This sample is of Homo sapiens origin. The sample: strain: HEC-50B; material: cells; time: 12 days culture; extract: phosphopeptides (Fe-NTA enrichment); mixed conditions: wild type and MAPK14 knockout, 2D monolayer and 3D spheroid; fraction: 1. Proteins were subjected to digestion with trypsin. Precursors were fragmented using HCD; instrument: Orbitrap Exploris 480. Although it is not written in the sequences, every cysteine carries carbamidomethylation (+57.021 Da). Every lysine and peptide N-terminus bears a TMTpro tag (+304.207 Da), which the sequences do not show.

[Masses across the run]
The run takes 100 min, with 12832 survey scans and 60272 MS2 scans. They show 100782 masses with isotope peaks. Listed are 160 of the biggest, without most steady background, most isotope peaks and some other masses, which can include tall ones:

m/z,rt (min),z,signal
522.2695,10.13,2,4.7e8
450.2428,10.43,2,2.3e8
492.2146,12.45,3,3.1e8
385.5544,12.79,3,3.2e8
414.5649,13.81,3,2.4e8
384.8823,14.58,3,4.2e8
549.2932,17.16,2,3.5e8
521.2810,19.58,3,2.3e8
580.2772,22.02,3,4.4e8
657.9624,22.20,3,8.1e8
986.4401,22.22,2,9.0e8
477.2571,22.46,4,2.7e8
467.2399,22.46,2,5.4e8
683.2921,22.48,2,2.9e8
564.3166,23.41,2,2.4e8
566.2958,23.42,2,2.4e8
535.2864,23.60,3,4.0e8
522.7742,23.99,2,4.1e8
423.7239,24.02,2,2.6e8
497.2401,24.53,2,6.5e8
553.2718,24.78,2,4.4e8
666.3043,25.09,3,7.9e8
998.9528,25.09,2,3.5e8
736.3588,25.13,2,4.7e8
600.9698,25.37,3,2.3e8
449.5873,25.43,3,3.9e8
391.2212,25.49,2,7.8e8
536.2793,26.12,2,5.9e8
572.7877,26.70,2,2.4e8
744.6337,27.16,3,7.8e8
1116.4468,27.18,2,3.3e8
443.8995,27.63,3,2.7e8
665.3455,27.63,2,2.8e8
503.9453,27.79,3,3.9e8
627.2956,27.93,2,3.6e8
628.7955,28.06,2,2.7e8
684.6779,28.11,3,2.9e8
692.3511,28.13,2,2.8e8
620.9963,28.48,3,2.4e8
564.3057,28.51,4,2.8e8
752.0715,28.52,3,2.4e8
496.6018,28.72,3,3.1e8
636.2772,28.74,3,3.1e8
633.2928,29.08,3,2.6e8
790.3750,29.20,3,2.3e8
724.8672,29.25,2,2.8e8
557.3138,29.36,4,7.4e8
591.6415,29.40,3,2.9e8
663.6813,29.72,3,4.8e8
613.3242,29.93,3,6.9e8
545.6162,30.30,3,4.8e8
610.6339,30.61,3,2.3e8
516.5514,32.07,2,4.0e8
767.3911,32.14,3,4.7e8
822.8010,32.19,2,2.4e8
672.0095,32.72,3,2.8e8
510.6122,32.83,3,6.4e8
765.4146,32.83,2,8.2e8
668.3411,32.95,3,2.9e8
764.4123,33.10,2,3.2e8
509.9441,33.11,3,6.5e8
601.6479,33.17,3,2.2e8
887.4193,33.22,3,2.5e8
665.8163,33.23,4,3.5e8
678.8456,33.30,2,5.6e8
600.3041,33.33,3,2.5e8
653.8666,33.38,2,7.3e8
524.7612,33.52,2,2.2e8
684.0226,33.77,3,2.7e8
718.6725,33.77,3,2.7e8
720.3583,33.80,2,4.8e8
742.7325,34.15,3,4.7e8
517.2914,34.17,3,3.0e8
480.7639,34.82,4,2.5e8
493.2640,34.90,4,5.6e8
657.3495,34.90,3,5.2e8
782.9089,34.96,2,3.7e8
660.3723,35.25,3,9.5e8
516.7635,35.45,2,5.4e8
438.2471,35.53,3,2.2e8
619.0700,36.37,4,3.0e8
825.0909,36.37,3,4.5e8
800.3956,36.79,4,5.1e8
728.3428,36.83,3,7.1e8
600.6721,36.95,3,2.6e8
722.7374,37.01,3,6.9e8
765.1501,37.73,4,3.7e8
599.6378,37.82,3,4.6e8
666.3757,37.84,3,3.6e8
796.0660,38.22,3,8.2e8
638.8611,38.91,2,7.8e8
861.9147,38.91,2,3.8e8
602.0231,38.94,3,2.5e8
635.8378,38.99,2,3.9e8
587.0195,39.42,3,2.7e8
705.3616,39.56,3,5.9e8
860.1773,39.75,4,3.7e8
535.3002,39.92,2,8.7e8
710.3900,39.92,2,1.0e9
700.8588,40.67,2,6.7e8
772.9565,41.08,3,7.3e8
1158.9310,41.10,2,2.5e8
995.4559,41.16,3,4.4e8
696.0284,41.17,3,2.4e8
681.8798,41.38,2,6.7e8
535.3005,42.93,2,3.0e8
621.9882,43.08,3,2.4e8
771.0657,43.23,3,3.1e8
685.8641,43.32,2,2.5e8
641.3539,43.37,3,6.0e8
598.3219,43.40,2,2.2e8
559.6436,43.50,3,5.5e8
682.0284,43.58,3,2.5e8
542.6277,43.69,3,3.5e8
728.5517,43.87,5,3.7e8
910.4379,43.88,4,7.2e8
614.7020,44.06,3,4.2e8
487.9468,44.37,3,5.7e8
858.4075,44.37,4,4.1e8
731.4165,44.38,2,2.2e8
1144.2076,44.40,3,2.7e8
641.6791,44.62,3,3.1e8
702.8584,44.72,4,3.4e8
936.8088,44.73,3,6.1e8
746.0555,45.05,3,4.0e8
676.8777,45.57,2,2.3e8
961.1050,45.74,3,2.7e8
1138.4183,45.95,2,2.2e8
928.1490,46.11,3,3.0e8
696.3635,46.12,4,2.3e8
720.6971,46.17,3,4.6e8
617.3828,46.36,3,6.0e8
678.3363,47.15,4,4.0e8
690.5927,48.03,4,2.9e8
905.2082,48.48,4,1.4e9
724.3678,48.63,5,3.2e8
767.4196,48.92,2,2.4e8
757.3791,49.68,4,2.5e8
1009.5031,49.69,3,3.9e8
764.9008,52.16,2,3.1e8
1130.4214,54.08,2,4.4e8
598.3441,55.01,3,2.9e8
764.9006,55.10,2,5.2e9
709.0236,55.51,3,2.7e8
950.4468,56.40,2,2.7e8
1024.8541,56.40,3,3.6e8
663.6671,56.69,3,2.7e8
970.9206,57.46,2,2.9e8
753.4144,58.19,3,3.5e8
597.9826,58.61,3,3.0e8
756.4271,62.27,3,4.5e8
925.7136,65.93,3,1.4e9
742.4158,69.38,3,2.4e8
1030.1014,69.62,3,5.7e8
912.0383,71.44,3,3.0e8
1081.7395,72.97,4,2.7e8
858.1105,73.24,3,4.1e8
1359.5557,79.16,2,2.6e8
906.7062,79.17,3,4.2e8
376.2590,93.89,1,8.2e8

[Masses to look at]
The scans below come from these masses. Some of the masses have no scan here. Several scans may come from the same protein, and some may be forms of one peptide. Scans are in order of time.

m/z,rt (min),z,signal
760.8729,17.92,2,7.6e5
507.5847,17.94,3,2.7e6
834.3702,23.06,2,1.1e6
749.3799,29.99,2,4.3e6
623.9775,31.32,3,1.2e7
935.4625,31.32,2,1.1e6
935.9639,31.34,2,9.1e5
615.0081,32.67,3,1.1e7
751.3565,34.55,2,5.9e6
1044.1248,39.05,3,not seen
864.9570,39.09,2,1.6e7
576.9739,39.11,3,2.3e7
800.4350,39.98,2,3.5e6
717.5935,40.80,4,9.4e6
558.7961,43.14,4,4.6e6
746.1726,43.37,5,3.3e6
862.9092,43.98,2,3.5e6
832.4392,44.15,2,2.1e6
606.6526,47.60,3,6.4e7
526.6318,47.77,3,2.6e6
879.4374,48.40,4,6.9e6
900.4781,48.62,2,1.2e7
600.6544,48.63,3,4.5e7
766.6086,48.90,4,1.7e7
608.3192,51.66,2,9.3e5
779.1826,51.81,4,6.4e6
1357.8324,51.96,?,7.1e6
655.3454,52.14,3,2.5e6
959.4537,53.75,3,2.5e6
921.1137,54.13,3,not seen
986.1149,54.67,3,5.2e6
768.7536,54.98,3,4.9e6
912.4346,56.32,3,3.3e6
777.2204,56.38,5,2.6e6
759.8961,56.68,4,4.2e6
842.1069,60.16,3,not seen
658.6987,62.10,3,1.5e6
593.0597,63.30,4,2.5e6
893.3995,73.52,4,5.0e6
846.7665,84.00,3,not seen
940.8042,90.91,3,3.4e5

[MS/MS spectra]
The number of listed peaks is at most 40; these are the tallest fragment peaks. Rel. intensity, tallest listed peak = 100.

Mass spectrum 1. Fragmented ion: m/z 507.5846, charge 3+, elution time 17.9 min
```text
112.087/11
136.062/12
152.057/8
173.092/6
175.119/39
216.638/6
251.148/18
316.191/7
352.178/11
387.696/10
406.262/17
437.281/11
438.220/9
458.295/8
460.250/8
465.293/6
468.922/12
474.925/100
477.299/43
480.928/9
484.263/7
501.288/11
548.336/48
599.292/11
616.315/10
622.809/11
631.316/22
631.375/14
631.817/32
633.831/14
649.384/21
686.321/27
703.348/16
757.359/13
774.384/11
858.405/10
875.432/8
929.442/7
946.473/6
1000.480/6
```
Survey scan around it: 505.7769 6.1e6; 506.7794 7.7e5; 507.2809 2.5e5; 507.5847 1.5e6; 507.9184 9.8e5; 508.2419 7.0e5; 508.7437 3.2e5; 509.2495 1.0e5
Shortlist:
1. TAATASDS[Phospho]TRR (85%)
2. TAATASDST[Phospho]RR (10%)
Protein: NEDD8-conjugating enzyme UBE2F (UBE2F, Q969M7)
Identified fragments under the best match:
m/z 112.087: imm(R-17)
m/z 173.092: internal-AT
m/z 175.119: y(1)
m/z 216.638: y(3)^2
m/z 251.148: y(4)-98^2
m/z 352.178: y(6)-98^2
m/z 387.696: y(7)-98^2
m/z 406.262: b(1)
m/z 438.220: y(8)-98^2
m/z 474.925: prec-98^3
m/z 477.299: b(2)
m/z 501.288: y(4)-98
m/z 548.336: b(3)
m/z 616.315: y(5)-98
m/z 631.375: b(4)-18
m/z 649.384: b(4)
m/z 703.348: y(6)-98
m/z 774.384: y(7)-98
m/z 875.432: y(8)-98
m/z 946.473: y(9)-98

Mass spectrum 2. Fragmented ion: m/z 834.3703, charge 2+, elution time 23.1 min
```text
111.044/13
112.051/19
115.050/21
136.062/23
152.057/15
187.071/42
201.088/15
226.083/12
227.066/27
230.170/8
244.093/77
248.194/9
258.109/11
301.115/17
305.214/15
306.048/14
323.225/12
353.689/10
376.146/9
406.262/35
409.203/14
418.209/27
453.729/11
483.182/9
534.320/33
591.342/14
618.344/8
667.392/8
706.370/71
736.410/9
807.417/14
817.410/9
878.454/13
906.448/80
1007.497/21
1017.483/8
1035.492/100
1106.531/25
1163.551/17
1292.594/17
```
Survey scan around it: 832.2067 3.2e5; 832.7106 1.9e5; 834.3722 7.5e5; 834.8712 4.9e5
Shortlist:
1. TQGDEAEAGEGGEN (99%)
Protein: 14-3-3 protein zeta/delta (YWHAZ, P63104)
Identified fragments:
m/z 115.050: y(1)-18
m/z 187.071: internal-GE
m/z 201.088: internal-EA
m/z 244.093: y(2)-18
m/z 258.109: internal-EAG
m/z 301.115: y(3)-18
m/z 305.214: intact tag
m/z 376.146: y(4)
m/z 406.262: b(1)
m/z 534.320: b(2)
m/z 591.342: b(3)
m/z 706.370: b(4)
m/z 878.454: a(6)
m/z 906.448: b(6)
m/z 1007.497: a(7)
m/z 1017.483: b(7)-18
m/z 1035.492: b(7)
m/z 1106.531: b(8)
m/z 1163.551: b(9)
m/z 1292.594: b(10)

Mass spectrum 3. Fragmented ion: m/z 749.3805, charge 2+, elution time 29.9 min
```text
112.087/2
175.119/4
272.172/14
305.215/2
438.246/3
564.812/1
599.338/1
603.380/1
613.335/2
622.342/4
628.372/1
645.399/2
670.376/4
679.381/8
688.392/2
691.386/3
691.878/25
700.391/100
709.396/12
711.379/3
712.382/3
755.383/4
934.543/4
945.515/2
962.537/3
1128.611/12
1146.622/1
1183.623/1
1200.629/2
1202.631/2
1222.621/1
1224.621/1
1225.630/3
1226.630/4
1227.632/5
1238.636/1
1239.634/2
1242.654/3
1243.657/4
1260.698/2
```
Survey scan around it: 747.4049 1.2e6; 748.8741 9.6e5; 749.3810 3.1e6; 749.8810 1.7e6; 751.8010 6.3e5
Shortlist:
1. PSRPGYPS[Phospho]PR (80%)
Protein: Focal adhesion kinase 1 (PTK2, Q05397), if the peptide is right
Identified fragments:
m/z 112.087: imm(R-17)
m/z 175.119: y(1)
m/z 272.172: y(2)
m/z 305.215: intact tag
m/z 438.246: y(4)-98
m/z 564.812: b(8)-98^2
m/z 613.335: b(9)-98^2
m/z 628.372: b(3)-17
m/z 645.399: b(3)
m/z 700.391: prec-98^2
m/z 755.383: y(7)-98
m/z 934.543: a(6)
m/z 945.515: b(6)-17
m/z 962.537: b(6)
m/z 1128.611: b(8)-98

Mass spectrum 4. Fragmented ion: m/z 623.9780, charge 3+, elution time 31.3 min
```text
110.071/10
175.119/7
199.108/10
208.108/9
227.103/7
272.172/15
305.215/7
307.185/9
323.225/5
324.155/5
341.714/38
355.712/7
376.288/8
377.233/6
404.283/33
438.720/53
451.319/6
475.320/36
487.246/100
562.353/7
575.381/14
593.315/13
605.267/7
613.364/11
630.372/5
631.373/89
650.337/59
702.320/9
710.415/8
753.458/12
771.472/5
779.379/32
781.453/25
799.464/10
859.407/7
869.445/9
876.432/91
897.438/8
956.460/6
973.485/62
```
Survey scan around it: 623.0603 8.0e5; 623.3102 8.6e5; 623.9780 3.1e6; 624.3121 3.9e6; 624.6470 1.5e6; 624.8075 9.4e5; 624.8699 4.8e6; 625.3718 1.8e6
Shortlist:
1. VASS[Phospho]PAPPEGPSHPR (98%)
Protein: Citron Rho-interacting kinase (CIT, O14578)
Identified fragments:
m/z 110.071: imm(H)
m/z 175.119: y(1)
m/z 199.108: internal-PE-28
m/z 227.103: internal-PE
m/z 272.172: y(2)
m/z 305.215: intact tag
m/z 324.155: internal-PPE
m/z 376.288: a(1)
m/z 404.283: b(1)
m/z 438.720: y(8)^2
m/z 475.320: b(2)
m/z 487.246: y(9)^2
m/z 562.353: b(3)
m/z 593.315: y(5)
m/z 605.267: internal-PEGPSH
m/z 631.373: b(4)-98
m/z 650.337: y(6)
m/z 779.379: y(7)
m/z 799.464: b(6)-98
m/z 859.407: y(8)-17
m/z 869.445: a(6)
m/z 876.432: y(8)
m/z 897.438: b(6)
m/z 956.460: y(9)-17
m/z 973.485: y(9)

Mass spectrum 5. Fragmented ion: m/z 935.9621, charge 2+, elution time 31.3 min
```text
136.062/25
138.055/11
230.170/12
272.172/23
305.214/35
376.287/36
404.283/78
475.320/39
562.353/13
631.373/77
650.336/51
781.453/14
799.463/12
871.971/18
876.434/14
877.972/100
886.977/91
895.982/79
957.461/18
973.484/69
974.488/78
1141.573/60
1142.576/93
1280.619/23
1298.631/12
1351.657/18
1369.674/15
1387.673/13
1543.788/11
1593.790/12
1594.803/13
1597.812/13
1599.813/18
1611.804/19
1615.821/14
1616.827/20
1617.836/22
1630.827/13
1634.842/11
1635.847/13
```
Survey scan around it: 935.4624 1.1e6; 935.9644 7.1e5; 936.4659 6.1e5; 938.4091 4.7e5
Shortlist:
1. VASS[Phospho]PAPPEGPSHPR at M+1 (98%)
Protein: Citron Rho-interacting kinase (CIT, O14578)
Identified fragments:
m/z 272.172: y(2)
m/z 305.214: intact tag
m/z 376.287: a(1)
m/z 404.283: b(1)
m/z 475.320: b(2)
m/z 562.353: b(3)
m/z 631.373: b(4)-98
m/z 650.336: y(6)
m/z 799.463: b(6)-98
m/z 876.434: y(8)
m/z 973.484: y(9)
m/z 974.488: y(9) 13C
m/z 1141.573: y(11)
m/z 1142.576: y(11) 13C

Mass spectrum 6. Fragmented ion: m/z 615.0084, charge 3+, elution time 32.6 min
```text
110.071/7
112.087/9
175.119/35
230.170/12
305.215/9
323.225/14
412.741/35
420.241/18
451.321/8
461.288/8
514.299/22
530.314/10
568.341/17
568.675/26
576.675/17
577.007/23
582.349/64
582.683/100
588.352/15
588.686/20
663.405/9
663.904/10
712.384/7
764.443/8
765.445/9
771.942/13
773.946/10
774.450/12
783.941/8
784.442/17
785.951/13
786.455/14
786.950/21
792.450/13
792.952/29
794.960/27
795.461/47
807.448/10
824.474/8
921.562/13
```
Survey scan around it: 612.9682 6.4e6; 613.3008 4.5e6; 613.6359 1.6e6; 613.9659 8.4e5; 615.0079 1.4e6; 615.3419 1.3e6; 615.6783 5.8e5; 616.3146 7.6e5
Shortlist:
1. DKS[Phospho]PGRPLER (70%)
Protein: Citron Rho-interacting kinase (CIT, O14578), if the peptide is right
Identified fragments:
m/z 112.087: imm(R-17)
m/z 175.119: y(1)
m/z 305.215: intact tag
m/z 412.741: y(7)^2
m/z 420.241: b(1)
m/z 461.288: b(3)-98^2
m/z 514.299: y(4)
m/z 582.349: prec-98^3
m/z 582.683: prec-98^3 13C
m/z 663.405: y(9)-98^2
m/z 663.904: y(9)-98^2 13C
m/z 712.384: y(9)^2
m/z 807.448: y(7)-17
m/z 824.474: y(7)
m/z 921.562: b(3)-98

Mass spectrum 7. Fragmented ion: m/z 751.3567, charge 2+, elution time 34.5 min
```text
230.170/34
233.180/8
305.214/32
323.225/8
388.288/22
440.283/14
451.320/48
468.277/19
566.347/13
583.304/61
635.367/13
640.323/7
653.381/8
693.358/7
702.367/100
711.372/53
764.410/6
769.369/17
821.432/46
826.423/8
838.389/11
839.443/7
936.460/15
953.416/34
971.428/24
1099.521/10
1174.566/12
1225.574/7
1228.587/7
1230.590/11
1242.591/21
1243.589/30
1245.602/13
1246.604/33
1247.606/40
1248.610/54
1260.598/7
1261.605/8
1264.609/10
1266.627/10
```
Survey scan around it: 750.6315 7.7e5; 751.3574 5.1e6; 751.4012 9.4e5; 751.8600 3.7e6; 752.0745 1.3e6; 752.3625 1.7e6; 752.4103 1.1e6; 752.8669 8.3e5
Shortlist:
1. YDGES[Phospho]DK (99%)
Protein: Calmodulin-regulated spectrin-associated protein 2 (CAMSAP2, Q08AD1)
Identified fragments:
m/z 305.214: intact tag
m/z 440.283: a(1)
m/z 451.320: y(1)
m/z 468.277: b(1)
m/z 566.347: y(2)
m/z 583.304: b(2)
m/z 635.367: y(3)-98
m/z 640.323: b(3)
m/z 702.367: prec-98^2
m/z 764.410: y(4)-98
m/z 769.369: b(4)
m/z 821.432: y(5)-98
m/z 838.389: b(5)-98
m/z 936.460: y(6)-98
m/z 953.416: b(6)-98

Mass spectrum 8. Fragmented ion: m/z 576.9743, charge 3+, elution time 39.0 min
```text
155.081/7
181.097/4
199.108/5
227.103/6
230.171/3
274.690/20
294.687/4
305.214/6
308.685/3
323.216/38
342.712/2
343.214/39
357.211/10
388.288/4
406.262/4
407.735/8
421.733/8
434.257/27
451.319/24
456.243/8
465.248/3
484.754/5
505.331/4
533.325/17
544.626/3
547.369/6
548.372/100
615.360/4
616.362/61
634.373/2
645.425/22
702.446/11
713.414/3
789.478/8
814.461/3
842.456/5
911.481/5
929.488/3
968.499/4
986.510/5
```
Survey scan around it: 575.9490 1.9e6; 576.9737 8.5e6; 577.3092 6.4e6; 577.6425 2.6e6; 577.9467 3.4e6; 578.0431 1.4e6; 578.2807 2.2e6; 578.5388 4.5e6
Shortlist:
1. EVT[Phospho]PESGPPK (99%)
Protein: 28S rRNA (cytosine(4447)-C(5))-methyltransferase (NOP2, P46087)
Identified fragments:
m/z 155.081: internal-GP
m/z 199.108: internal-PE-28
m/z 227.103: internal-PE
m/z 274.690: y(2)^2
m/z 305.214: intact tag
m/z 323.216: y(3)^2
m/z 343.214: y(4)-17^2
m/z 406.262: a(1)
m/z 434.257: b(1)
m/z 451.319: y(1)
m/z 505.331: a(2)
m/z 533.325: b(2)
m/z 548.372: y(2)
m/z 616.362: b(3)-98
m/z 645.425: y(3)
m/z 702.446: y(4)
m/z 713.414: b(4)-98
m/z 789.478: y(5)
m/z 842.456: b(5)-98
m/z 929.488: b(6)-98
m/z 986.510: b(7)-98

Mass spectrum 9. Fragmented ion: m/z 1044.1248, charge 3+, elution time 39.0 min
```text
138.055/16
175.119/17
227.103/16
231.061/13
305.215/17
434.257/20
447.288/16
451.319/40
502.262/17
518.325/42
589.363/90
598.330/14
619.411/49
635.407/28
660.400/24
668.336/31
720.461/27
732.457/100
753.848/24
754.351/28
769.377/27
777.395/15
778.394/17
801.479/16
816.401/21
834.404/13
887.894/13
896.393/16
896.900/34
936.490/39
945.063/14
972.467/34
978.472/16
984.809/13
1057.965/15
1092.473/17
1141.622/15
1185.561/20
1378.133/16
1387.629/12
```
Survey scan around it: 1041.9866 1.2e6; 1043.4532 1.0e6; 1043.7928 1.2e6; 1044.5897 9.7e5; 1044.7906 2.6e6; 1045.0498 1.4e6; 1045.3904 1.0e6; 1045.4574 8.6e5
Shortlist:
1. EEVDEDRDVDESS[Phospho]PQDS[Phospho]PPSK at M+2 (75%)
2. EEVDEDRDVDES[Phospho]SPQDS[Phospho]PPSK at M+2 (10%)
Protein: Microtubule-associated protein tau (MAPT, P10636)
Identified fragments under the best match:
m/z 305.215: intact tag
m/z 434.257: b(1)
m/z 451.319: y(1)
m/z 635.407: y(3)
m/z 732.457: y(4)
m/z 753.848: b(10)^2
m/z 754.351: b(10)^2 13C
m/z 777.395: b(4)
m/z 778.394: b(4) 13C
m/z 801.479: y(5)-98
m/z 896.393: b(13)-98^2
m/z 896.900: b(13)-98^2 13C
m/z 1141.622: y(8)-98

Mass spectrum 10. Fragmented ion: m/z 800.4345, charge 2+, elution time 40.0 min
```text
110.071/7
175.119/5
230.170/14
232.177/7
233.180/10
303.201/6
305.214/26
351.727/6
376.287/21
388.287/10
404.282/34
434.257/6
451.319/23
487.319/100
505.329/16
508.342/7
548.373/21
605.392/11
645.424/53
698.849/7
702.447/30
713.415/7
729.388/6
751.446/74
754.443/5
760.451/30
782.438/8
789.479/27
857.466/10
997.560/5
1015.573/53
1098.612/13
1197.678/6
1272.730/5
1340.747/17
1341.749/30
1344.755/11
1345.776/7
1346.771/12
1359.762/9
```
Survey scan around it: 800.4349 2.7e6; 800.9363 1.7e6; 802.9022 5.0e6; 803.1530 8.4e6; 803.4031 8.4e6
Compared with scan 8, the neutral mass is about 129.05 Da lighter. Recurring here: that scan's y(1), y(2), y(3), y(4) and y(5). Shifted by that mass: that scan's b(2) to 404.282 (b(1) here).
Shortlist:
1. VT[Phospho]PESGPPK (99%)
Protein: 28S rRNA (cytosine(4447)-C(5))-methyltransferase (NOP2, P46087)
Identified fragments:
m/z 305.214: intact tag
m/z 351.727: y(4)^2
m/z 376.287: a(1)
m/z 404.282: b(1)
m/z 451.319: y(1)
m/z 487.319: b(2)-98
m/z 548.373: y(2)
m/z 645.424: y(3)
m/z 702.447: y(4)
m/z 713.415: b(4)-98
m/z 751.446: prec-98^2
m/z 789.479: y(5)
m/z 857.466: b(6)-98
m/z 997.560: y(7)-18
m/z 1015.573: y(7)
m/z 1098.612: y(8)-98

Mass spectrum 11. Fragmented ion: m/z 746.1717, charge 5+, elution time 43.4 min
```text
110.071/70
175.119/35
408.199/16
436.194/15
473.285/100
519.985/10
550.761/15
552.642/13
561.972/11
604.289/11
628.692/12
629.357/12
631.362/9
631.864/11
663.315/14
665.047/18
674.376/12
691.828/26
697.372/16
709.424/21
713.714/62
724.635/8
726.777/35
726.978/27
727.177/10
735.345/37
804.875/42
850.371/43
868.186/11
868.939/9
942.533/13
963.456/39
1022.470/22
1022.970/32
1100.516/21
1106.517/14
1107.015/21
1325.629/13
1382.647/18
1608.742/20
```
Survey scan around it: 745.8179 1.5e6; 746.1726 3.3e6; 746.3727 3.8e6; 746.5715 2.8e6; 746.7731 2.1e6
Shortlist:
1. KTPEGRAS[Phospho]PAPGSGHPEGPGAHLDMNSLDR (75%)
2. KT[Phospho]PEGRASPAPGSGHPEGPGAHLDMNSLDR (15%)
Protein: Mitochondrial import receptor subunit TOM70 (TOMM70, O94826)
Identified fragments under the best match:
m/z 110.071: imm(H)
m/z 175.119: y(1)
m/z 436.194: internal-PGSGH
m/z 550.761: y(9)^2
m/z 561.972: b(10)^3
m/z 663.315: y(12)^2
m/z 691.828: y(13)^2
m/z 709.424: b(8)-98^2
m/z 735.345: y(6)
m/z 804.875: y(15)^2
m/z 850.371: y(7)
m/z 942.533: b(14)-98^2
m/z 963.456: y(8)
m/z 1022.470: y(20)^2
m/z 1022.970: y(20)^2 13C
m/z 1100.516: y(9)
m/z 1106.517: y(22)^2
m/z 1107.015: y(22)^2 13C
m/z 1325.629: y(12)
m/z 1382.647: y(13)
m/z 1608.742: y(15)

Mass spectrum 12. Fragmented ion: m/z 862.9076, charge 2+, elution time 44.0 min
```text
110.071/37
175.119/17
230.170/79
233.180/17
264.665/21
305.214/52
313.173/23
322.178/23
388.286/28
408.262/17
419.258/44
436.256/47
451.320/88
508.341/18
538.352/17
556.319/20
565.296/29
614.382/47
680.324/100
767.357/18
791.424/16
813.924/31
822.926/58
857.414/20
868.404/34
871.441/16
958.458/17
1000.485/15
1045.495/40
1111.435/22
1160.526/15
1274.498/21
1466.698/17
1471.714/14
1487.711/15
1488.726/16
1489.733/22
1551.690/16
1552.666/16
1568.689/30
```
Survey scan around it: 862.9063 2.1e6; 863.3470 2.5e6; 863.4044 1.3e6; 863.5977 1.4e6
Shortlist:
1. MEDSTY[Phospho]YK (99%)
Protein: Focal adhesion kinase 1 (PTK2, Q05397)
Identified fragments:
m/z 305.214: intact tag
m/z 408.262: a(1)
m/z 436.256: b(1)
m/z 451.320: y(1)
m/z 565.296: b(2)
m/z 614.382: y(2)
m/z 680.324: b(3)
m/z 767.357: b(4)
m/z 813.924: prec-98^2
m/z 857.414: y(3)
m/z 868.404: b(5)
m/z 958.458: y(4)
m/z 1045.495: y(5)
m/z 1111.435: b(6)
m/z 1160.526: y(6)
m/z 1274.498: b(7)

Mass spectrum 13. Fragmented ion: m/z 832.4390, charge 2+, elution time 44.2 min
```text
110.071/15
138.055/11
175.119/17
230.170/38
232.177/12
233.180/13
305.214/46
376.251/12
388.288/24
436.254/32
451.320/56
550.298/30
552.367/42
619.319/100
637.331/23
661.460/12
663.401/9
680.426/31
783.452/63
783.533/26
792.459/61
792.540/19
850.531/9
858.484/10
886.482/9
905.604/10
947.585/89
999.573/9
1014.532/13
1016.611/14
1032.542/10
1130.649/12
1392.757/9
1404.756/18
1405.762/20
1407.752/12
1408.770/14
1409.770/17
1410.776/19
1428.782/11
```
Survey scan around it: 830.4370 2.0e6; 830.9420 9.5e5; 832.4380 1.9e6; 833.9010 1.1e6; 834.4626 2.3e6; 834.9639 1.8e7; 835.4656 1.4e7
Shortlist:
1. MNS[Phospho]PGLQTK (99%)
Protein: Citron Rho-interacting kinase (CIT, O14578)
Identified fragments:
m/z 305.214: intact tag
m/z 436.254: b(1)
m/z 451.320: y(1)
m/z 550.298: b(2)
m/z 552.367: y(2)
m/z 619.319: b(3)-98
m/z 663.401: y(3)-17
m/z 680.426: y(3)
m/z 783.452: prec-98^2
m/z 850.531: y(5)
m/z 886.482: b(6)-98
m/z 947.585: y(6)
m/z 1014.532: b(7)-98
m/z 1016.611: y(7)-98
m/z 1130.649: y(8)-98

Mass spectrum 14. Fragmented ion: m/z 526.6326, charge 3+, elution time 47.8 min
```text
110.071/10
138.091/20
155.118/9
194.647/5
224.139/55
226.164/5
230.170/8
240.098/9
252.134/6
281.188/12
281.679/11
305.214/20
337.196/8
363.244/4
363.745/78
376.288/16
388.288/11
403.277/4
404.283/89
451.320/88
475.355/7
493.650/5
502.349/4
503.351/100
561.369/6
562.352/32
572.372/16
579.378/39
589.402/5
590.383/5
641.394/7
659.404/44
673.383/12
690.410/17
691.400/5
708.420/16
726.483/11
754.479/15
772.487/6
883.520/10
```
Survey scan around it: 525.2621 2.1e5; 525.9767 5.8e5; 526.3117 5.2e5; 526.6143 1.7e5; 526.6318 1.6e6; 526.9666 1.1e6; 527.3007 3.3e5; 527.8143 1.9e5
Shortlist:
1. VVSS[Phospho]IEQK (80%)
2. VVS[Phospho]SIEQK (15%)
Protein: 14-3-3 protein zeta/delta (YWHAZ, P63104)
Identified fragments under the best match:
m/z 226.164: y(1)^2
m/z 281.679: y(2)-17^2
m/z 305.214: intact tag
m/z 376.288: a(1)
m/z 404.283: b(1)
m/z 451.320: y(1)
m/z 475.355: a(2)
m/z 503.351: b(2)
m/z 561.369: y(2)-18
m/z 562.352: y(2)-17
m/z 572.372: b(3)-18
m/z 579.378: y(2)
m/z 590.383: b(3)
m/z 659.404: b(4)-98
m/z 690.410: y(3)-18
m/z 691.400: y(3)-17
m/z 708.420: y(3)
m/z 772.487: b(5)-98

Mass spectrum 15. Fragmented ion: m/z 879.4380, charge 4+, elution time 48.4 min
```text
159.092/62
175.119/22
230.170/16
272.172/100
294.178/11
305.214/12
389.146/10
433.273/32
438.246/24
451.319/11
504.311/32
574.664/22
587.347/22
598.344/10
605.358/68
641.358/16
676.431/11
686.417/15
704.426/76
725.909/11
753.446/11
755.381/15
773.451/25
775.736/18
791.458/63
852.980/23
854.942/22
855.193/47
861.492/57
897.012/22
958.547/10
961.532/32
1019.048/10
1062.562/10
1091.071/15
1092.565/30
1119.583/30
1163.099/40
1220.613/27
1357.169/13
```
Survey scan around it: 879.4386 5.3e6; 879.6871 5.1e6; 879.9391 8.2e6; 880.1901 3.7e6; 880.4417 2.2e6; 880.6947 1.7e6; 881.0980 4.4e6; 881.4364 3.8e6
Shortlist:
1. QATVSWDSGGSDEAPPKPSRPGYPS[Phospho]PR (99%)
Protein: Focal adhesion kinase 1 (PTK2, Q05397)
Identified fragments:
m/z 159.092: imm(W)
m/z 175.119: y(1)
m/z 272.172: y(2)
m/z 305.214: intact tag
m/z 389.146: internal-SWD
m/z 433.273: b(1)
m/z 438.246: y(4)-98
m/z 504.311: b(2)
m/z 587.347: b(3)-18
m/z 605.358: b(3)
m/z 676.431: a(4)
m/z 686.417: b(4)-18
m/z 704.426: b(4)
m/z 755.381: y(7)-98
m/z 773.451: b(5)-18
m/z 791.458: b(5)
m/z 854.942: prec-98^4
m/z 855.193: prec-98^4 13C
m/z 861.492: y(13)-98^2
m/z 897.012: y(14)-98^2
m/z 961.532: y(15)-98^2
m/z 1019.048: y(16)-98^2
m/z 1062.562: y(17)-98^2
m/z 1091.071: y(18)-98^2
m/z 1092.565: b(7)
m/z 1119.583: y(19)-98^2
m/z 1163.099: y(20)-98^2
m/z 1220.613: y(21)-98^2
m/z 1357.169: y(23)-98^2

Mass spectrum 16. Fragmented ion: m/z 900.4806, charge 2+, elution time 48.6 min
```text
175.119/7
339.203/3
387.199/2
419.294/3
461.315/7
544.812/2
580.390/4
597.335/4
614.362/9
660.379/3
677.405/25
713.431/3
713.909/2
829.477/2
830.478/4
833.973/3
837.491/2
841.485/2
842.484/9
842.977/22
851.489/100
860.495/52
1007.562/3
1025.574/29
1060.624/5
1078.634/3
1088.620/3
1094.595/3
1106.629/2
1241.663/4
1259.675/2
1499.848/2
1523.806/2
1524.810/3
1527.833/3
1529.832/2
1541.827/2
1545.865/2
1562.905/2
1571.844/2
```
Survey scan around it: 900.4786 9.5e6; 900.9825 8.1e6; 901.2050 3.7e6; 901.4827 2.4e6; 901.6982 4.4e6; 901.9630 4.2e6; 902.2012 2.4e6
Shortlist:
1. RFS[Phospho]PSQVPIQTR (99%)
Protein: Calmodulin-regulated spectrin-associated protein 2 (CAMSAP2, Q08AD1)
Identified fragments:
m/z 175.119: y(1)
m/z 339.203: internal-PIQ
m/z 387.199: y(3)-17
m/z 461.315: b(1)
m/z 544.812: b(7)-98^2
m/z 580.390: a(2)
m/z 597.335: y(5)-17
m/z 614.362: y(5)
m/z 677.405: b(3)-98
m/z 713.431: y(6)
m/z 713.909: b(10)-98^2
m/z 841.485: y(7)
m/z 851.489: prec-98^2
m/z 1007.562: y(9)-18
m/z 1025.574: y(9)
m/z 1088.620: b(7)-98
m/z 1094.595: y(10)-98
m/z 1241.663: y(11)-98

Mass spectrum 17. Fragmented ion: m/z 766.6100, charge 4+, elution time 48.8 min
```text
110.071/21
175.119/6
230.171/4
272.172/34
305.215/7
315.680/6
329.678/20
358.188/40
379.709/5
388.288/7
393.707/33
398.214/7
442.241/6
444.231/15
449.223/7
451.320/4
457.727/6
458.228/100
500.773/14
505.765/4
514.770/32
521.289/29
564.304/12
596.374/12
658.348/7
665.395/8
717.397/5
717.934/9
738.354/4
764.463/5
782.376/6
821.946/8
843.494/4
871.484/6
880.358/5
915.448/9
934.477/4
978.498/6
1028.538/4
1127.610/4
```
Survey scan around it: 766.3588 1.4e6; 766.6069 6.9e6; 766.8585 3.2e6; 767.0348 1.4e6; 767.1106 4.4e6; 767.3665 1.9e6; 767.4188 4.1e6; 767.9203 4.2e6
Shortlist:
1. TDHGAEIVYKS[Phospho]PVVS[Phospho]GDTS[Phospho]PR (80%)
2. TDHGAEIVYKS[Phospho]PVVS[Phospho]GDT[Phospho]SPR (10%)
Protein: Microtubule-associated protein tau (MAPT, P10636)
Identified fragments under the best match:
m/z 110.071: imm(H)
m/z 175.119: y(1)
m/z 272.172: y(2)
m/z 305.215: intact tag
m/z 329.678: b(3)^2
m/z 358.188: b(4)^2
m/z 393.707: b(5)^2
m/z 442.241: y(4)-98
m/z 449.223: b(6)-18^2
m/z 458.228: b(6)^2
m/z 505.765: b(7)-18^2
m/z 514.770: b(7)^2
m/z 521.289: b(2)
m/z 564.304: b(8)^2
m/z 596.374: internal-YK
m/z 658.348: b(3)
m/z 880.358: y(8)-98
m/z 915.448: b(6)
m/z 1028.538: b(7)
m/z 1127.610: b(8)

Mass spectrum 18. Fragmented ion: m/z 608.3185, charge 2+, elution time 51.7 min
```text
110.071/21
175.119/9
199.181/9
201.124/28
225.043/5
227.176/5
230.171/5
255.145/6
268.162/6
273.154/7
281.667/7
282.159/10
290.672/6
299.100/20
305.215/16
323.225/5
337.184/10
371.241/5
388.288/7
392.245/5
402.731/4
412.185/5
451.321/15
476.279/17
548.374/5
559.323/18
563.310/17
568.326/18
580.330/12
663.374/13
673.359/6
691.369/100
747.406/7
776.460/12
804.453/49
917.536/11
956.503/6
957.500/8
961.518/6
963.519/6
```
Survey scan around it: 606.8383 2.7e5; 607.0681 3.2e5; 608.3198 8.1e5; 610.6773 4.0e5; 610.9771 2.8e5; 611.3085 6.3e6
Shortlist:
1. GNSQLLLS[Phospho] (99%)
Protein: 28S rRNA (cytosine(4447)-C(5))-methyltransferase (NOP2, P46087)
Identified fragments:
m/z 199.181: internal-LL-28
m/z 201.124: y(2)-98
m/z 227.176: internal-LL
m/z 299.100: y(2)
m/z 305.215: intact tag
m/z 412.185: y(3)
m/z 476.279: b(2)
m/z 563.310: b(3)
m/z 663.374: a(4)
m/z 673.359: b(4)-18
m/z 691.369: b(4)
m/z 776.460: a(5)
m/z 804.453: b(5)
m/z 917.536: b(6)

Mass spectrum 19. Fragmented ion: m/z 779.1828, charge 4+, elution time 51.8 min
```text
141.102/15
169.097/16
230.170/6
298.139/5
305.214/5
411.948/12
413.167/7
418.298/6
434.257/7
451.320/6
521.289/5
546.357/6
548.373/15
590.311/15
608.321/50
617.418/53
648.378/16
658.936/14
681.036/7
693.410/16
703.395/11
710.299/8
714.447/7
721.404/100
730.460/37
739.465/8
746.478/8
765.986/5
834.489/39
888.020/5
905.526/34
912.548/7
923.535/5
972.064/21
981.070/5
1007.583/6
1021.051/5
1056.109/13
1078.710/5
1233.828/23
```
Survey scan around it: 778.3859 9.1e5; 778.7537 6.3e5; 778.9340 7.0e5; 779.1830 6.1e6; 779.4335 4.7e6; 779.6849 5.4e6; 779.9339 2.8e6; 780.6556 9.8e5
Shortlist:
1. ESSIIAPAPAEDVDT[Phospho]PPRKK (99%)
Protein: Histone-lysine N-methyltransferase EZH2 (EZH2, Q15910)
Identified fragments:
m/z 141.102: internal-AP-28
m/z 169.097: internal-AP
m/z 298.139: internal-PAE
m/z 305.214: intact tag
m/z 411.948: y(5)^3
m/z 413.167: internal-PAED
m/z 434.257: b(1)
m/z 451.320: y(1)
m/z 521.289: b(2)
m/z 590.311: b(3)-18
m/z 608.321: b(3)
m/z 617.418: y(5)^2
m/z 658.936: y(6)-98^2
m/z 681.036: y(12)^3
m/z 693.410: a(4)
m/z 703.395: b(4)-18
m/z 721.404: b(4)
m/z 765.986: y(8)-98^2
m/z 834.489: b(5)
m/z 888.020: y(10)-98^2
m/z 905.526: b(6)
m/z 923.535: y(11)-98^2
m/z 972.064: y(12)-98^2
m/z 1007.583: y(13)-98^2
m/z 1021.051: y(12)^2
m/z 1056.109: y(14)-98^2
m/z 1233.828: y(5)

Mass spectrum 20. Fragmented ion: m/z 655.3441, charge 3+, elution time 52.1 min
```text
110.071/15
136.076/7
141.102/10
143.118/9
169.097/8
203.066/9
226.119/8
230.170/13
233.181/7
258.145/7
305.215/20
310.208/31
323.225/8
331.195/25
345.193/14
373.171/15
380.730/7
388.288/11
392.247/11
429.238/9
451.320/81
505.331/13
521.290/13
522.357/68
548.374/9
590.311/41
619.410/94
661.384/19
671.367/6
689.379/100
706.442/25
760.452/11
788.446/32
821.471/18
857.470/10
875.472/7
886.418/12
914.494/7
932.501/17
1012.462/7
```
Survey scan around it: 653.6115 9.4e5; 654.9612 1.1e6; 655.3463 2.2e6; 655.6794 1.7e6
Shortlist:
1. SES[Phospho]VVSGLDSPAK (99%)
Protein: Citron Rho-interacting kinase (CIT, O14578)
Identified fragments:
m/z 141.102: internal-PA-28
m/z 169.097: internal-PA
m/z 203.066: internal-DS
m/z 258.145: internal-SGL
m/z 305.215: intact tag
m/z 310.208: y(3)^2
m/z 373.171: internal-SGLD
m/z 392.247: b(1)
m/z 451.320: y(1)
m/z 505.331: y(2)-17
m/z 521.290: b(2)
m/z 522.357: y(2)
m/z 590.311: b(3)-98
m/z 619.410: y(3)
m/z 689.379: b(4)-98
m/z 706.442: y(4)
m/z 788.446: b(5)-98
m/z 821.471: y(5)
m/z 875.472: b(6)-98
m/z 886.418: b(5)
m/z 932.501: b(7)-98
m/z 1012.462: b(7)-18

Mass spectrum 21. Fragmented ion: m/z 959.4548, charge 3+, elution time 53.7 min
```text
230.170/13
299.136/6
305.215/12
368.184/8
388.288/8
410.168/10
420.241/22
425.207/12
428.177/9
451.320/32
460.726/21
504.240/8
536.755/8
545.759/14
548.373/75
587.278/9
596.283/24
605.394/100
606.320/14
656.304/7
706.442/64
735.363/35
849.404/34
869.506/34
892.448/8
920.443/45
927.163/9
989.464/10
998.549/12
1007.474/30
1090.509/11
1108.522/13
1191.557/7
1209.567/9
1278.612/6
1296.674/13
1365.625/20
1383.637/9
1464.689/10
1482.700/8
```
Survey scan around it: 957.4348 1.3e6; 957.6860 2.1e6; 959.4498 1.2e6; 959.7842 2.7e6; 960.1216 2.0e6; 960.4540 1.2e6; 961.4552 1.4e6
Shortlist:
1. DWENASTTSSVAS[Phospho]GTEYTGPK (75%)
2. DWENASTTSSVASGT[Phospho]EYTGPK (20%)
Protein: Calmodulin-regulated spectrin-associated protein 2 (CAMSAP2, Q08AD1)
Identified fragments under the best match:
m/z 305.215: intact tag
m/z 420.241: b(1)
m/z 451.320: y(1)
m/z 548.373: y(2)
m/z 605.394: y(3)
m/z 606.320: b(2)
m/z 706.442: y(4)
m/z 735.363: b(3)
m/z 849.404: b(4)
m/z 869.506: y(5)
m/z 892.448: a(5)
m/z 920.443: b(5)
m/z 989.464: b(6)-18
m/z 998.549: y(6)
m/z 1007.474: b(6)
m/z 1090.509: b(7)-18
m/z 1108.522: b(7)
m/z 1191.557: b(8)-18
m/z 1209.567: b(8)
m/z 1296.674: y(10)-98
m/z 1365.625: b(10)-18
m/z 1383.637: b(10)
m/z 1464.689: b(11)-18
m/z 1482.700: b(11)

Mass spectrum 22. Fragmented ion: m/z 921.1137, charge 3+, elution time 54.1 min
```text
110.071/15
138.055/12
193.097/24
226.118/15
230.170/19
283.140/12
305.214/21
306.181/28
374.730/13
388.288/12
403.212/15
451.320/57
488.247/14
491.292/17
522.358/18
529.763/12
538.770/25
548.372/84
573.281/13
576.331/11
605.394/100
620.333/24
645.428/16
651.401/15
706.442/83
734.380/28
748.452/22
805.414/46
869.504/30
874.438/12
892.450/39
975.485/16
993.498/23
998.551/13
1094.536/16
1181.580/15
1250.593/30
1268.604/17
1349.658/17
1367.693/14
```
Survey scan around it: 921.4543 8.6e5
Shortlist:
1. WENASTTSSVAS[Phospho]GTEYTGPK (70%)
2. WENASTTSSVASGT[Phospho]EYTGPK (25%)
Protein: Calmodulin-regulated spectrin-associated protein 2 (CAMSAP2, Q08AD1)
Identified fragments under the best match:
m/z 305.214: intact tag
m/z 451.320: y(1)
m/z 491.292: b(1)
m/z 548.372: y(2)
m/z 605.394: y(3)
m/z 620.333: b(2)
m/z 706.442: y(4)
m/z 734.380: b(3)
m/z 805.414: b(4)
m/z 869.504: y(5)
m/z 874.438: b(5)-18
m/z 892.450: b(5)
m/z 975.485: b(6)-18
m/z 993.498: b(6)
m/z 998.551: y(6)
m/z 1094.536: b(7)
m/z 1181.580: b(8)
m/z 1250.593: b(9)-18
m/z 1268.604: b(9)
m/z 1349.658: b(10)-18
m/z 1367.693: b(10)

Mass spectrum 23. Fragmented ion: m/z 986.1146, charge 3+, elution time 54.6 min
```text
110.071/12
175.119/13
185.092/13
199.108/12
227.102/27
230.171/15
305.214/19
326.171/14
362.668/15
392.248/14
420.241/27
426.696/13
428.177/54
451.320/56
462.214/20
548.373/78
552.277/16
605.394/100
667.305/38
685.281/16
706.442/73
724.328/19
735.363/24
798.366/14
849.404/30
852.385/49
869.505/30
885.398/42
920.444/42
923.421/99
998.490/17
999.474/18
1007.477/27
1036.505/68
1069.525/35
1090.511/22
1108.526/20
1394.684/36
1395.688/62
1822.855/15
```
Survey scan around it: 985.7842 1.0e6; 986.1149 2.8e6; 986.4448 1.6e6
Shortlist:
1. DWENASTTS[Phospho]SVAS[Phospho]GTEYTGPK (20%)
2. DWENASTTSS[Phospho]VAS[Phospho]GTEYTGPK (20%)
3. DWENASTTS[Phospho]S[Phospho]VASGTEYTGPK (10%)
4. DWENASTTS[Phospho]SVASGT[Phospho]EYTGPK (10%)
Protein: Calmodulin-regulated spectrin-associated protein 2 (CAMSAP2, Q08AD1), if the peptide is right
Identified fragments under the best match:
m/z 305.214: intact tag
m/z 392.248: a(1)
m/z 420.241: b(1)
m/z 451.320: y(1)
m/z 548.373: y(2)
m/z 605.394: y(3)
m/z 706.442: y(4)
m/z 735.363: b(3)
m/z 849.404: b(4)
m/z 869.505: y(5)
m/z 920.444: b(5)
m/z 1007.477: b(6)
m/z 1090.511: b(7)-18
m/z 1108.526: b(7)

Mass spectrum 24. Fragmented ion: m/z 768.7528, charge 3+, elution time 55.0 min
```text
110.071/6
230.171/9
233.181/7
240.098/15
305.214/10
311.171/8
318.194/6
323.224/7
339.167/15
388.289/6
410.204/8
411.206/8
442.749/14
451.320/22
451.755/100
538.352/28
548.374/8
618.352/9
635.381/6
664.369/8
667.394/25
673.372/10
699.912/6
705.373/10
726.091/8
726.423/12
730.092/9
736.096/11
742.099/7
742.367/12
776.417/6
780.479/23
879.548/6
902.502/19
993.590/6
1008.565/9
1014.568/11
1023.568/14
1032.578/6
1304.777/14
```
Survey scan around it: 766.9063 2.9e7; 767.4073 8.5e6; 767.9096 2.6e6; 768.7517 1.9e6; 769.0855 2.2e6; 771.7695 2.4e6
Shortlist:
1. SSRPST[Phospho]PTINVLESK (80%)
2. SSRPS[Phospho]TPTINVLESK (15%)
Protein: Histone-lysine N-methyltransferase EZH2 (EZH2, Q15910)
Identified fragments under the best match:
m/z 305.214: intact tag
m/z 318.194: b(3)^2
m/z 451.320: y(1)
m/z 451.755: b(6)-98^2
m/z 538.352: y(2)
m/z 618.352: b(3)-17
m/z 635.381: b(3)
m/z 664.369: b(10)-98^2
m/z 667.394: y(3)
m/z 736.096: prec-98^3
m/z 780.479: y(4)
m/z 879.548: y(5)
m/z 902.502: b(6)-98
m/z 993.590: y(6)
m/z 1304.777: y(9)

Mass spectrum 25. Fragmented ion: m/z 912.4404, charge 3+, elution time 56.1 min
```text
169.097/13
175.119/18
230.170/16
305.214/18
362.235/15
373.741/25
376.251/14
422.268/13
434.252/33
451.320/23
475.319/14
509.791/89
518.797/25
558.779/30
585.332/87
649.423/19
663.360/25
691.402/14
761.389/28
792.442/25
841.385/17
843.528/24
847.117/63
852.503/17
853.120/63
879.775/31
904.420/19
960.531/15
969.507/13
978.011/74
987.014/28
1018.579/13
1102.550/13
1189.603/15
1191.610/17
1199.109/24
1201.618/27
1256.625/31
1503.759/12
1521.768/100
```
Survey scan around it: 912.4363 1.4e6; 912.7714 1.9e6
Shortlist:
1. GPGS[Phospho]PPRT[Phospho]PPAPGPPSFEEQLR (90%)
Protein: Ankyrin repeat domain-containing protein 13D (ANKRD13D, Q6ZTN6)
Identified fragments:
m/z 175.119: y(1)
m/z 305.214: intact tag
m/z 362.235: b(1)
m/z 558.779: b(8)-98^2
m/z 585.332: b(4)-98
m/z 761.389: y(14)^2
m/z 879.775: prec-98^3
m/z 978.011: y(18)-98^2
m/z 1102.550: y(9)
m/z 1256.625: y(11)
m/z 1503.759: y(14)-18
m/z 1521.768: y(14)

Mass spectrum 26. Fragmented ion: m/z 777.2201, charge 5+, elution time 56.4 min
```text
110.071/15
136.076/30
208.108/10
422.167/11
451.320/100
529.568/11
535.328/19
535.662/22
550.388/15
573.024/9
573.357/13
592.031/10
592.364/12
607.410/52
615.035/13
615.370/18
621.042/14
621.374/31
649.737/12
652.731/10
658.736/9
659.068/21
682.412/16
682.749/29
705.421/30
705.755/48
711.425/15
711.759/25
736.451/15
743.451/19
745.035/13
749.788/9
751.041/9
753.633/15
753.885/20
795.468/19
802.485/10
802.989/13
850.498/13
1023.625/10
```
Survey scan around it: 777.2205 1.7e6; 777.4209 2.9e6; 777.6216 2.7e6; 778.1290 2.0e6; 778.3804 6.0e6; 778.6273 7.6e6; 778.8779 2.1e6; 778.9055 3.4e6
Shortlist:
1. KPPRPGAPGHLGSLASLSS[Phospho]PADSYNEGVK (40%)
2. KPPRPGAPGHLGSLAS[Phospho]LSSPADSYNEGVK (15%)
3. KPPRPGAPGHLGS[Phospho]LASLSSPADSYNEGVK (10%)
4. KPPRPGAPGHLGSLASLS[Phospho]SPADSYNEGVK (10%)
Protein: Focal adhesion kinase 1 (PTK2, Q05397), if the peptide is right
Identified fragments under the best match:
m/z 110.071: imm(H)
m/z 136.076: imm(Y)
m/z 451.320: y(1)
m/z 535.328: b(10)^3
m/z 535.662: b(10)^3 13C
m/z 550.388: y(2)
m/z 573.024: b(11)^3
m/z 573.357: b(11)^3 13C
m/z 592.031: b(12)^3
m/z 592.364: b(12)^3 13C
m/z 607.410: y(3)
m/z 621.042: b(13)^3
m/z 621.374: b(13)^3 13C
m/z 658.736: b(14)^3
m/z 659.068: b(14)^3 13C
m/z 682.412: b(15)^3
m/z 682.749: b(15)^3 13C
m/z 711.425: b(16)^3
m/z 711.759: b(16)^3 13C
m/z 736.451: y(4)
m/z 802.485: b(10)^2
m/z 802.989: b(10)^2 13C
m/z 850.498: y(5)

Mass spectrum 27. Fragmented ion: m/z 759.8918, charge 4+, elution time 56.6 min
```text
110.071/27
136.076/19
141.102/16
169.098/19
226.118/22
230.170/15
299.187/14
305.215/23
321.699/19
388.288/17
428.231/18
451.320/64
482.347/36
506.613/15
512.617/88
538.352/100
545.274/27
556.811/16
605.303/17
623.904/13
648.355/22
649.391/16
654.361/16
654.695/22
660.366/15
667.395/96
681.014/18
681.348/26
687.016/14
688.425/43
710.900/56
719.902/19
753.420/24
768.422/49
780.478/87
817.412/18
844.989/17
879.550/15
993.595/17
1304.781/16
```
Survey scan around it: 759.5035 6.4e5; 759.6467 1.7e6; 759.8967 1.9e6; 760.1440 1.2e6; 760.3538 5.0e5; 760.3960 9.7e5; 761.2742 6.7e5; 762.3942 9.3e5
Shortlist:
1. GRLPNNSS[Phospho]RPST[Phospho]PTINVLESK at M+1 (35%)
2. GRLPNNSS[Phospho]RPS[Phospho]TPTINVLESK at M+1 (20%)
3. GRLPNNS[Phospho]SRPST[Phospho]PTINVLESK at M+1 (15%)
4. GRLPNNS[Phospho]SRPS[Phospho]TPTINVLESK at M+1 (10%)
Protein: Histone-lysine N-methyltransferase EZH2 (EZH2, Q15910), if the peptide is right
Identified fragments under the best match:
m/z 305.215: intact tag
m/z 451.320: y(1)
m/z 538.352: y(2)
m/z 556.811: b(8)-98^2
m/z 649.391: y(3)-18
m/z 667.395: y(3)
m/z 780.478: y(4)
m/z 817.412: b(12)-98^2
m/z 879.550: y(5)
m/z 993.595: y(6)
m/z 1304.781: y(9)

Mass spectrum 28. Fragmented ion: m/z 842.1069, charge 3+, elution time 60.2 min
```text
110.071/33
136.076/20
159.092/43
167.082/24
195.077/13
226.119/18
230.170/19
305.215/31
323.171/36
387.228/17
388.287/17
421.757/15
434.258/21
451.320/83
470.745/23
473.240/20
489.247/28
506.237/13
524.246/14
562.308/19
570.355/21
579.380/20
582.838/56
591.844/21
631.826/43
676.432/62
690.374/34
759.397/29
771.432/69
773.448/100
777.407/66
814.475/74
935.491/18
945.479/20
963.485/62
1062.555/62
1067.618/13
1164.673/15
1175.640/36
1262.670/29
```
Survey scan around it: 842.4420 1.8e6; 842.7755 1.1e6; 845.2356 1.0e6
Shortlist:
1. EQQSWVISPPQPS[Phospho]PQK (99%)
Protein: Calmodulin-regulated spectrin-associated protein 2 (CAMSAP2, Q08AD1)
Identified fragments:
m/z 159.092: imm(W)
m/z 226.119: internal-PQ
m/z 305.215: intact tag
m/z 323.171: internal-PPQ
m/z 421.757: y(5)-98^2
m/z 434.258: b(1)
m/z 451.320: y(1)
m/z 470.745: y(5)^2
m/z 579.380: y(2)
m/z 582.838: y(8)-98^2
m/z 631.826: y(8)^2
m/z 676.432: y(3)
m/z 690.374: b(3)
m/z 759.397: b(4)-18
m/z 777.407: b(4)
m/z 935.491: a(5)
m/z 945.479: b(5)-18
m/z 963.485: b(5)
m/z 1062.555: b(6)
m/z 1067.618: y(7)-98
m/z 1164.673: y(8)-98
m/z 1175.640: b(7)
m/z 1262.670: b(8)

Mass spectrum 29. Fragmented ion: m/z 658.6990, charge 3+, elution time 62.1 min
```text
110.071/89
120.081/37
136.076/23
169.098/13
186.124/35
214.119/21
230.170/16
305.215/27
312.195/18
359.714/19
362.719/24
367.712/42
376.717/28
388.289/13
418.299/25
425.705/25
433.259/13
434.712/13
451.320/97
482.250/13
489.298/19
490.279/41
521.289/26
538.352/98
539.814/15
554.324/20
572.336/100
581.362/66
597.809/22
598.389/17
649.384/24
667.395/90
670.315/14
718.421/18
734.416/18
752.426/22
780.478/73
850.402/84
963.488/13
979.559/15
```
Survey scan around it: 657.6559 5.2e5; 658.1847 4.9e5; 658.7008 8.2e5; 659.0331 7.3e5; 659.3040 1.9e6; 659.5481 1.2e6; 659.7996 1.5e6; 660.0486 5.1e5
Shortlist:
1. PST[Phospho]PTINVLESK (90%)
2. PS[Phospho]TPTINVLESK (5%)
Protein: Histone-lysine N-methyltransferase EZH2 (EZH2, Q15910)
Identified fragments under the best match:
m/z 186.124: internal-NV-28
m/z 214.119: internal-NV
m/z 305.215: intact tag
m/z 451.320: y(1)
m/z 489.298: b(2)
m/z 538.352: y(2)
m/z 572.336: b(3)-98
m/z 649.384: y(3)-18
m/z 667.395: y(3)
m/z 670.315: b(3)
m/z 780.478: y(4)
m/z 850.402: b(5)-18
m/z 963.488: b(6)-18

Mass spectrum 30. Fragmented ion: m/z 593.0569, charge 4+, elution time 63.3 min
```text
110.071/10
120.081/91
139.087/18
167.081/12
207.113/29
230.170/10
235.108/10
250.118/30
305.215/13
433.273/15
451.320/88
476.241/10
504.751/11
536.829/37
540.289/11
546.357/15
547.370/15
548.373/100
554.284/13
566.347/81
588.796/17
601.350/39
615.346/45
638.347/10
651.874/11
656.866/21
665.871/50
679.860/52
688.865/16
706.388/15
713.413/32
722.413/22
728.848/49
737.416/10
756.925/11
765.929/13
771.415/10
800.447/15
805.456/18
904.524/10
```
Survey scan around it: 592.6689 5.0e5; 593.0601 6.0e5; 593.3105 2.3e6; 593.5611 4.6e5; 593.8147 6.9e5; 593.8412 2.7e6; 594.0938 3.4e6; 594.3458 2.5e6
Shortlist:
1. RSS[Phospho]VHGVSFDISFDK (75%)
2. RS[Phospho]SVHGVSFDISFDK (25%)
Protein: Calmodulin-regulated spectrin-associated protein 2 (CAMSAP2, Q08AD1)
Identified fragments under the best match:
m/z 110.071: imm(H)
m/z 120.081: imm(F)
m/z 207.113: internal-SF-28
m/z 235.108: internal-SF
m/z 305.215: intact tag
m/z 451.320: y(1)
m/z 476.241: b(5)^2
m/z 504.751: b(6)^2
m/z 554.284: b(7)^2
m/z 566.347: y(2)
m/z 679.860: b(10)-98^2
m/z 713.413: y(3)
m/z 728.848: b(10)^2
m/z 800.447: y(4)

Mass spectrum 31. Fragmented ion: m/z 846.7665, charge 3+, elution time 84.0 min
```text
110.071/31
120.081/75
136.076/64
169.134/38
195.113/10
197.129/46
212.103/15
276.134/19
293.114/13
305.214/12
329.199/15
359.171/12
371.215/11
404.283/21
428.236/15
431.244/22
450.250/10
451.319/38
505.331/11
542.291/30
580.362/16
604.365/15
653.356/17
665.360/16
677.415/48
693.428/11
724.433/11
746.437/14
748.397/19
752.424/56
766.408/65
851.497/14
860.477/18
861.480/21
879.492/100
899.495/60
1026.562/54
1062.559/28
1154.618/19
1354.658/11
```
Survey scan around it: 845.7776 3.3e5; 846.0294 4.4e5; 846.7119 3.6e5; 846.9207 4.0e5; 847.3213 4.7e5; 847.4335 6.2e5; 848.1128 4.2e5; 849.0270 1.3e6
Shortlist:
1. NFSVFYYEILNS[Phospho]PEK (99%)
Protein: 14-3-3 protein zeta/delta (YWHAZ, P63104) (or a close relative)
Identified fragments:
m/z 120.081: imm(F)
m/z 136.076: imm(Y)
m/z 305.214: intact tag
m/z 451.319: y(1)
m/z 580.362: y(2)
m/z 653.356: b(3)
m/z 677.415: y(3)
m/z 724.433: a(4)
m/z 746.437: y(4)-98
m/z 752.424: b(4)
m/z 860.477: y(5)-98
m/z 899.495: b(5)
m/z 1062.559: b(6)
m/z 1354.658: b(8)

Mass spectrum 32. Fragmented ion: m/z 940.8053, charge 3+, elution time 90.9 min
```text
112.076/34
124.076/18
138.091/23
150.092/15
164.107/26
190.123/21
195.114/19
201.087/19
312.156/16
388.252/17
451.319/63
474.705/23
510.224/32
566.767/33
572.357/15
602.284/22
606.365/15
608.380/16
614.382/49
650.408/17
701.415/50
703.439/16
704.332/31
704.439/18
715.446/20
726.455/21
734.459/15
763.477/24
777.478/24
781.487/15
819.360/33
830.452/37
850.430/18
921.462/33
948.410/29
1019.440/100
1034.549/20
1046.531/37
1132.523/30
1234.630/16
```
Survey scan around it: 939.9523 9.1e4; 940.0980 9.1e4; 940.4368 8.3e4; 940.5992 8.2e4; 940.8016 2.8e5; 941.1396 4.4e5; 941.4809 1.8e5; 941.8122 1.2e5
Shortlist:
1. T[Phospho]AFDEAIAELDTLSEESYK (90%)
Protein: 14-3-3 protein zeta/delta (YWHAZ, P63104)
Identified fragments:
m/z 201.087: internal-EA
m/z 451.319: y(1)
m/z 614.382: y(2)
m/z 701.415: y(3)
m/z 704.332: b(3)
m/z 819.360: b(4)
m/z 830.452: y(4)
m/z 850.430: b(5)-98
m/z 921.462: b(6)-98
m/z 948.410: b(5)
m/z 1019.440: b(6)
m/z 1034.549: b(7)-98
m/z 1046.531: y(6)
m/z 1132.523: b(7)
m/z 1234.630: b(9)-98

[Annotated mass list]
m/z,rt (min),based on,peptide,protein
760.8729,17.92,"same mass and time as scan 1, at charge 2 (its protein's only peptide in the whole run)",TAATASDS[Phospho]TRR (site uncertain),UBE2F (rests on one peptide)
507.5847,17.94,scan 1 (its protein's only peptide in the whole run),TAATASDS[Phospho]TRR (site uncertain),UBE2F (rests on one peptide)
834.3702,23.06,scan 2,TQGDEAEAGEGGEN,YWHAZ
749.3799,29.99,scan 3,PSRPGYPS[Phospho]PR (uncertain),"PTK2, if the peptide is right"
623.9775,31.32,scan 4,VASS[Phospho]PAPPEGPSHPR,CIT
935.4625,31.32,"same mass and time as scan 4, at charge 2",VASS[Phospho]PAPPEGPSHPR,CIT
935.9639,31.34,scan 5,VASS[Phospho]PAPPEGPSHPR at M+1,CIT
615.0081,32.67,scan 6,DKS[Phospho]PGRPLER (uncertain),"CIT, if the peptide is right"
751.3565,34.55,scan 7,YDGES[Phospho]DK,CAMSAP2
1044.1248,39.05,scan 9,EEVDEDRDVDESS[Phospho]PQDS[Phospho]PPSK at M+2 (site uncertain),MAPT
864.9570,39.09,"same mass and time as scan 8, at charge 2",EVT[Phospho]PESGPPK,NOP2
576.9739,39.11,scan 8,EVT[Phospho]PESGPPK,NOP2
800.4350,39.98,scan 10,VT[Phospho]PESGPPK,NOP2
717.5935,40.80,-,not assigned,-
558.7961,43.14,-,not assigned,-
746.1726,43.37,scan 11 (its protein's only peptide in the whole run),KTPEGRAS[Phospho]PAPGSGHPEGPGAHLDMNSLDR (site uncertain),TOMM70 (rests on one peptide)
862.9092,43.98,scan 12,MEDSTY[Phospho]YK,PTK2
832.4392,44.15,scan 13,MNS[Phospho]PGLQTK,CIT
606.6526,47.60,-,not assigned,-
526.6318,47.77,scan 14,VVSS[Phospho]IEQK (site uncertain),YWHAZ
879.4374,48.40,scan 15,QATVSWDSGGSDEAPPKPSRPGYPS[Phospho]PR,PTK2
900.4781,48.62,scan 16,RFS[Phospho]PSQVPIQTR,CAMSAP2
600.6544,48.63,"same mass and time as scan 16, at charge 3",RFS[Phospho]PSQVPIQTR,CAMSAP2
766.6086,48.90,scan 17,TDHGAEIVYKS[Phospho]PVVS[Phospho]GDTS[Phospho]PR (site uncertain),MAPT
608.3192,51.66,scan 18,GNSQLLLS[Phospho],NOP2
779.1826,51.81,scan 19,ESSIIAPAPAEDVDT[Phospho]PPRKK,EZH2
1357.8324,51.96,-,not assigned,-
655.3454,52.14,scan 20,SES[Phospho]VVSGLDSPAK,CIT
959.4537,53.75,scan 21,DWENASTTSSVAS[Phospho]GTEYTGPK (site uncertain),CAMSAP2
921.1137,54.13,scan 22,WENASTTSSVAS[Phospho]GTEYTGPK (site uncertain),CAMSAP2
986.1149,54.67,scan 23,DWENASTTS[Phospho]SVAS[Phospho]GTEYTGPK (only a guess),"CAMSAP2, if the peptide is right"
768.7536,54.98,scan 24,SSRPST[Phospho]PTINVLESK (site uncertain),EZH2
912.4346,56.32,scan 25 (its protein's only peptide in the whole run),GPGS[Phospho]PPRT[Phospho]PPAPGPPSFEEQLR,ANKRD13D (rests on one peptide)
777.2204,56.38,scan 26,KPPRPGAPGHLGSLASLSS[Phospho]PADSYNEGVK (only a guess),"PTK2, if the peptide is right"
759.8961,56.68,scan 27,GRLPNNSS[Phospho]RPST[Phospho]PTINVLESK at M+1 (only a guess),"EZH2, if the peptide is right"
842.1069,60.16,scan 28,EQQSWVISPPQPS[Phospho]PQK,CAMSAP2
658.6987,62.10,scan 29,PST[Phospho]PTINVLESK (site uncertain),EZH2
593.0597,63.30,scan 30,RSS[Phospho]VHGVSFDISFDK (site uncertain),CAMSAP2
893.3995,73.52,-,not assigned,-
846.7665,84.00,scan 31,NFSVFYYEILNS[Phospho]PEK,YWHAZ (or a close relative)
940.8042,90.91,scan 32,T[Phospho]AFDEAIAELDTLSEESYK,YWHAZ

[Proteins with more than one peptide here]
- Scans 2, 14, 31 and 32: 4 peptides of 14-3-3 protein zeta/delta (YWHAZ, P63104). These scans cover residues 61-68, 173-187, 194-212 and 232-245 of its 245 residues. 1 of the peptides could also come from a close relative.
- Scans 4, 5, 13 and 20: 3 peptides of Citron Rho-interacting kinase (CIT, O14578). These scans cover residues 431-443, 1430-1438 and 1937-1951 of its 2027 residues. Scan 6 may belong here too.
- Scans 7, 16, 21, 22, 28 and 30: 6 peptides of Calmodulin-regulated spectrin-associated protein 2 (CAMSAP2, Q08AD1). These scans cover residues 432-446, 924-939, 1017-1028, 1144-1150 and 1331-1351 of its 1489 residues. Scan 23 may belong here too.
- Scans 8, 10 and 18: 3 peptides of 28S rRNA (cytosine(4447)-C(5))-methyltransferase (NOP2, P46087). These scans cover residues 193-202 and 805-812 of its 812 residues.
- Scans 9 and 17: 2 peptides of Microtubule-associated protein tau (MAPT, P10636). These scans cover residues 216-236 and 703-723 of its 758 residues.
- Scans 12 and 15: 2 peptides of Focal adhesion kinase 1 (PTK2, Q05397). These scans cover residues 571-578 and 698-724 of its 1052 residues. Scans 3 and 26 may belong here too.
- Scans 19, 24 and 29: 3 peptides of Histone-lysine N-methyltransferase EZH2 (EZH2, Q15910). These scans cover residues 362-376 and 473-492 of its 746 residues. Scan 27 may belong here too.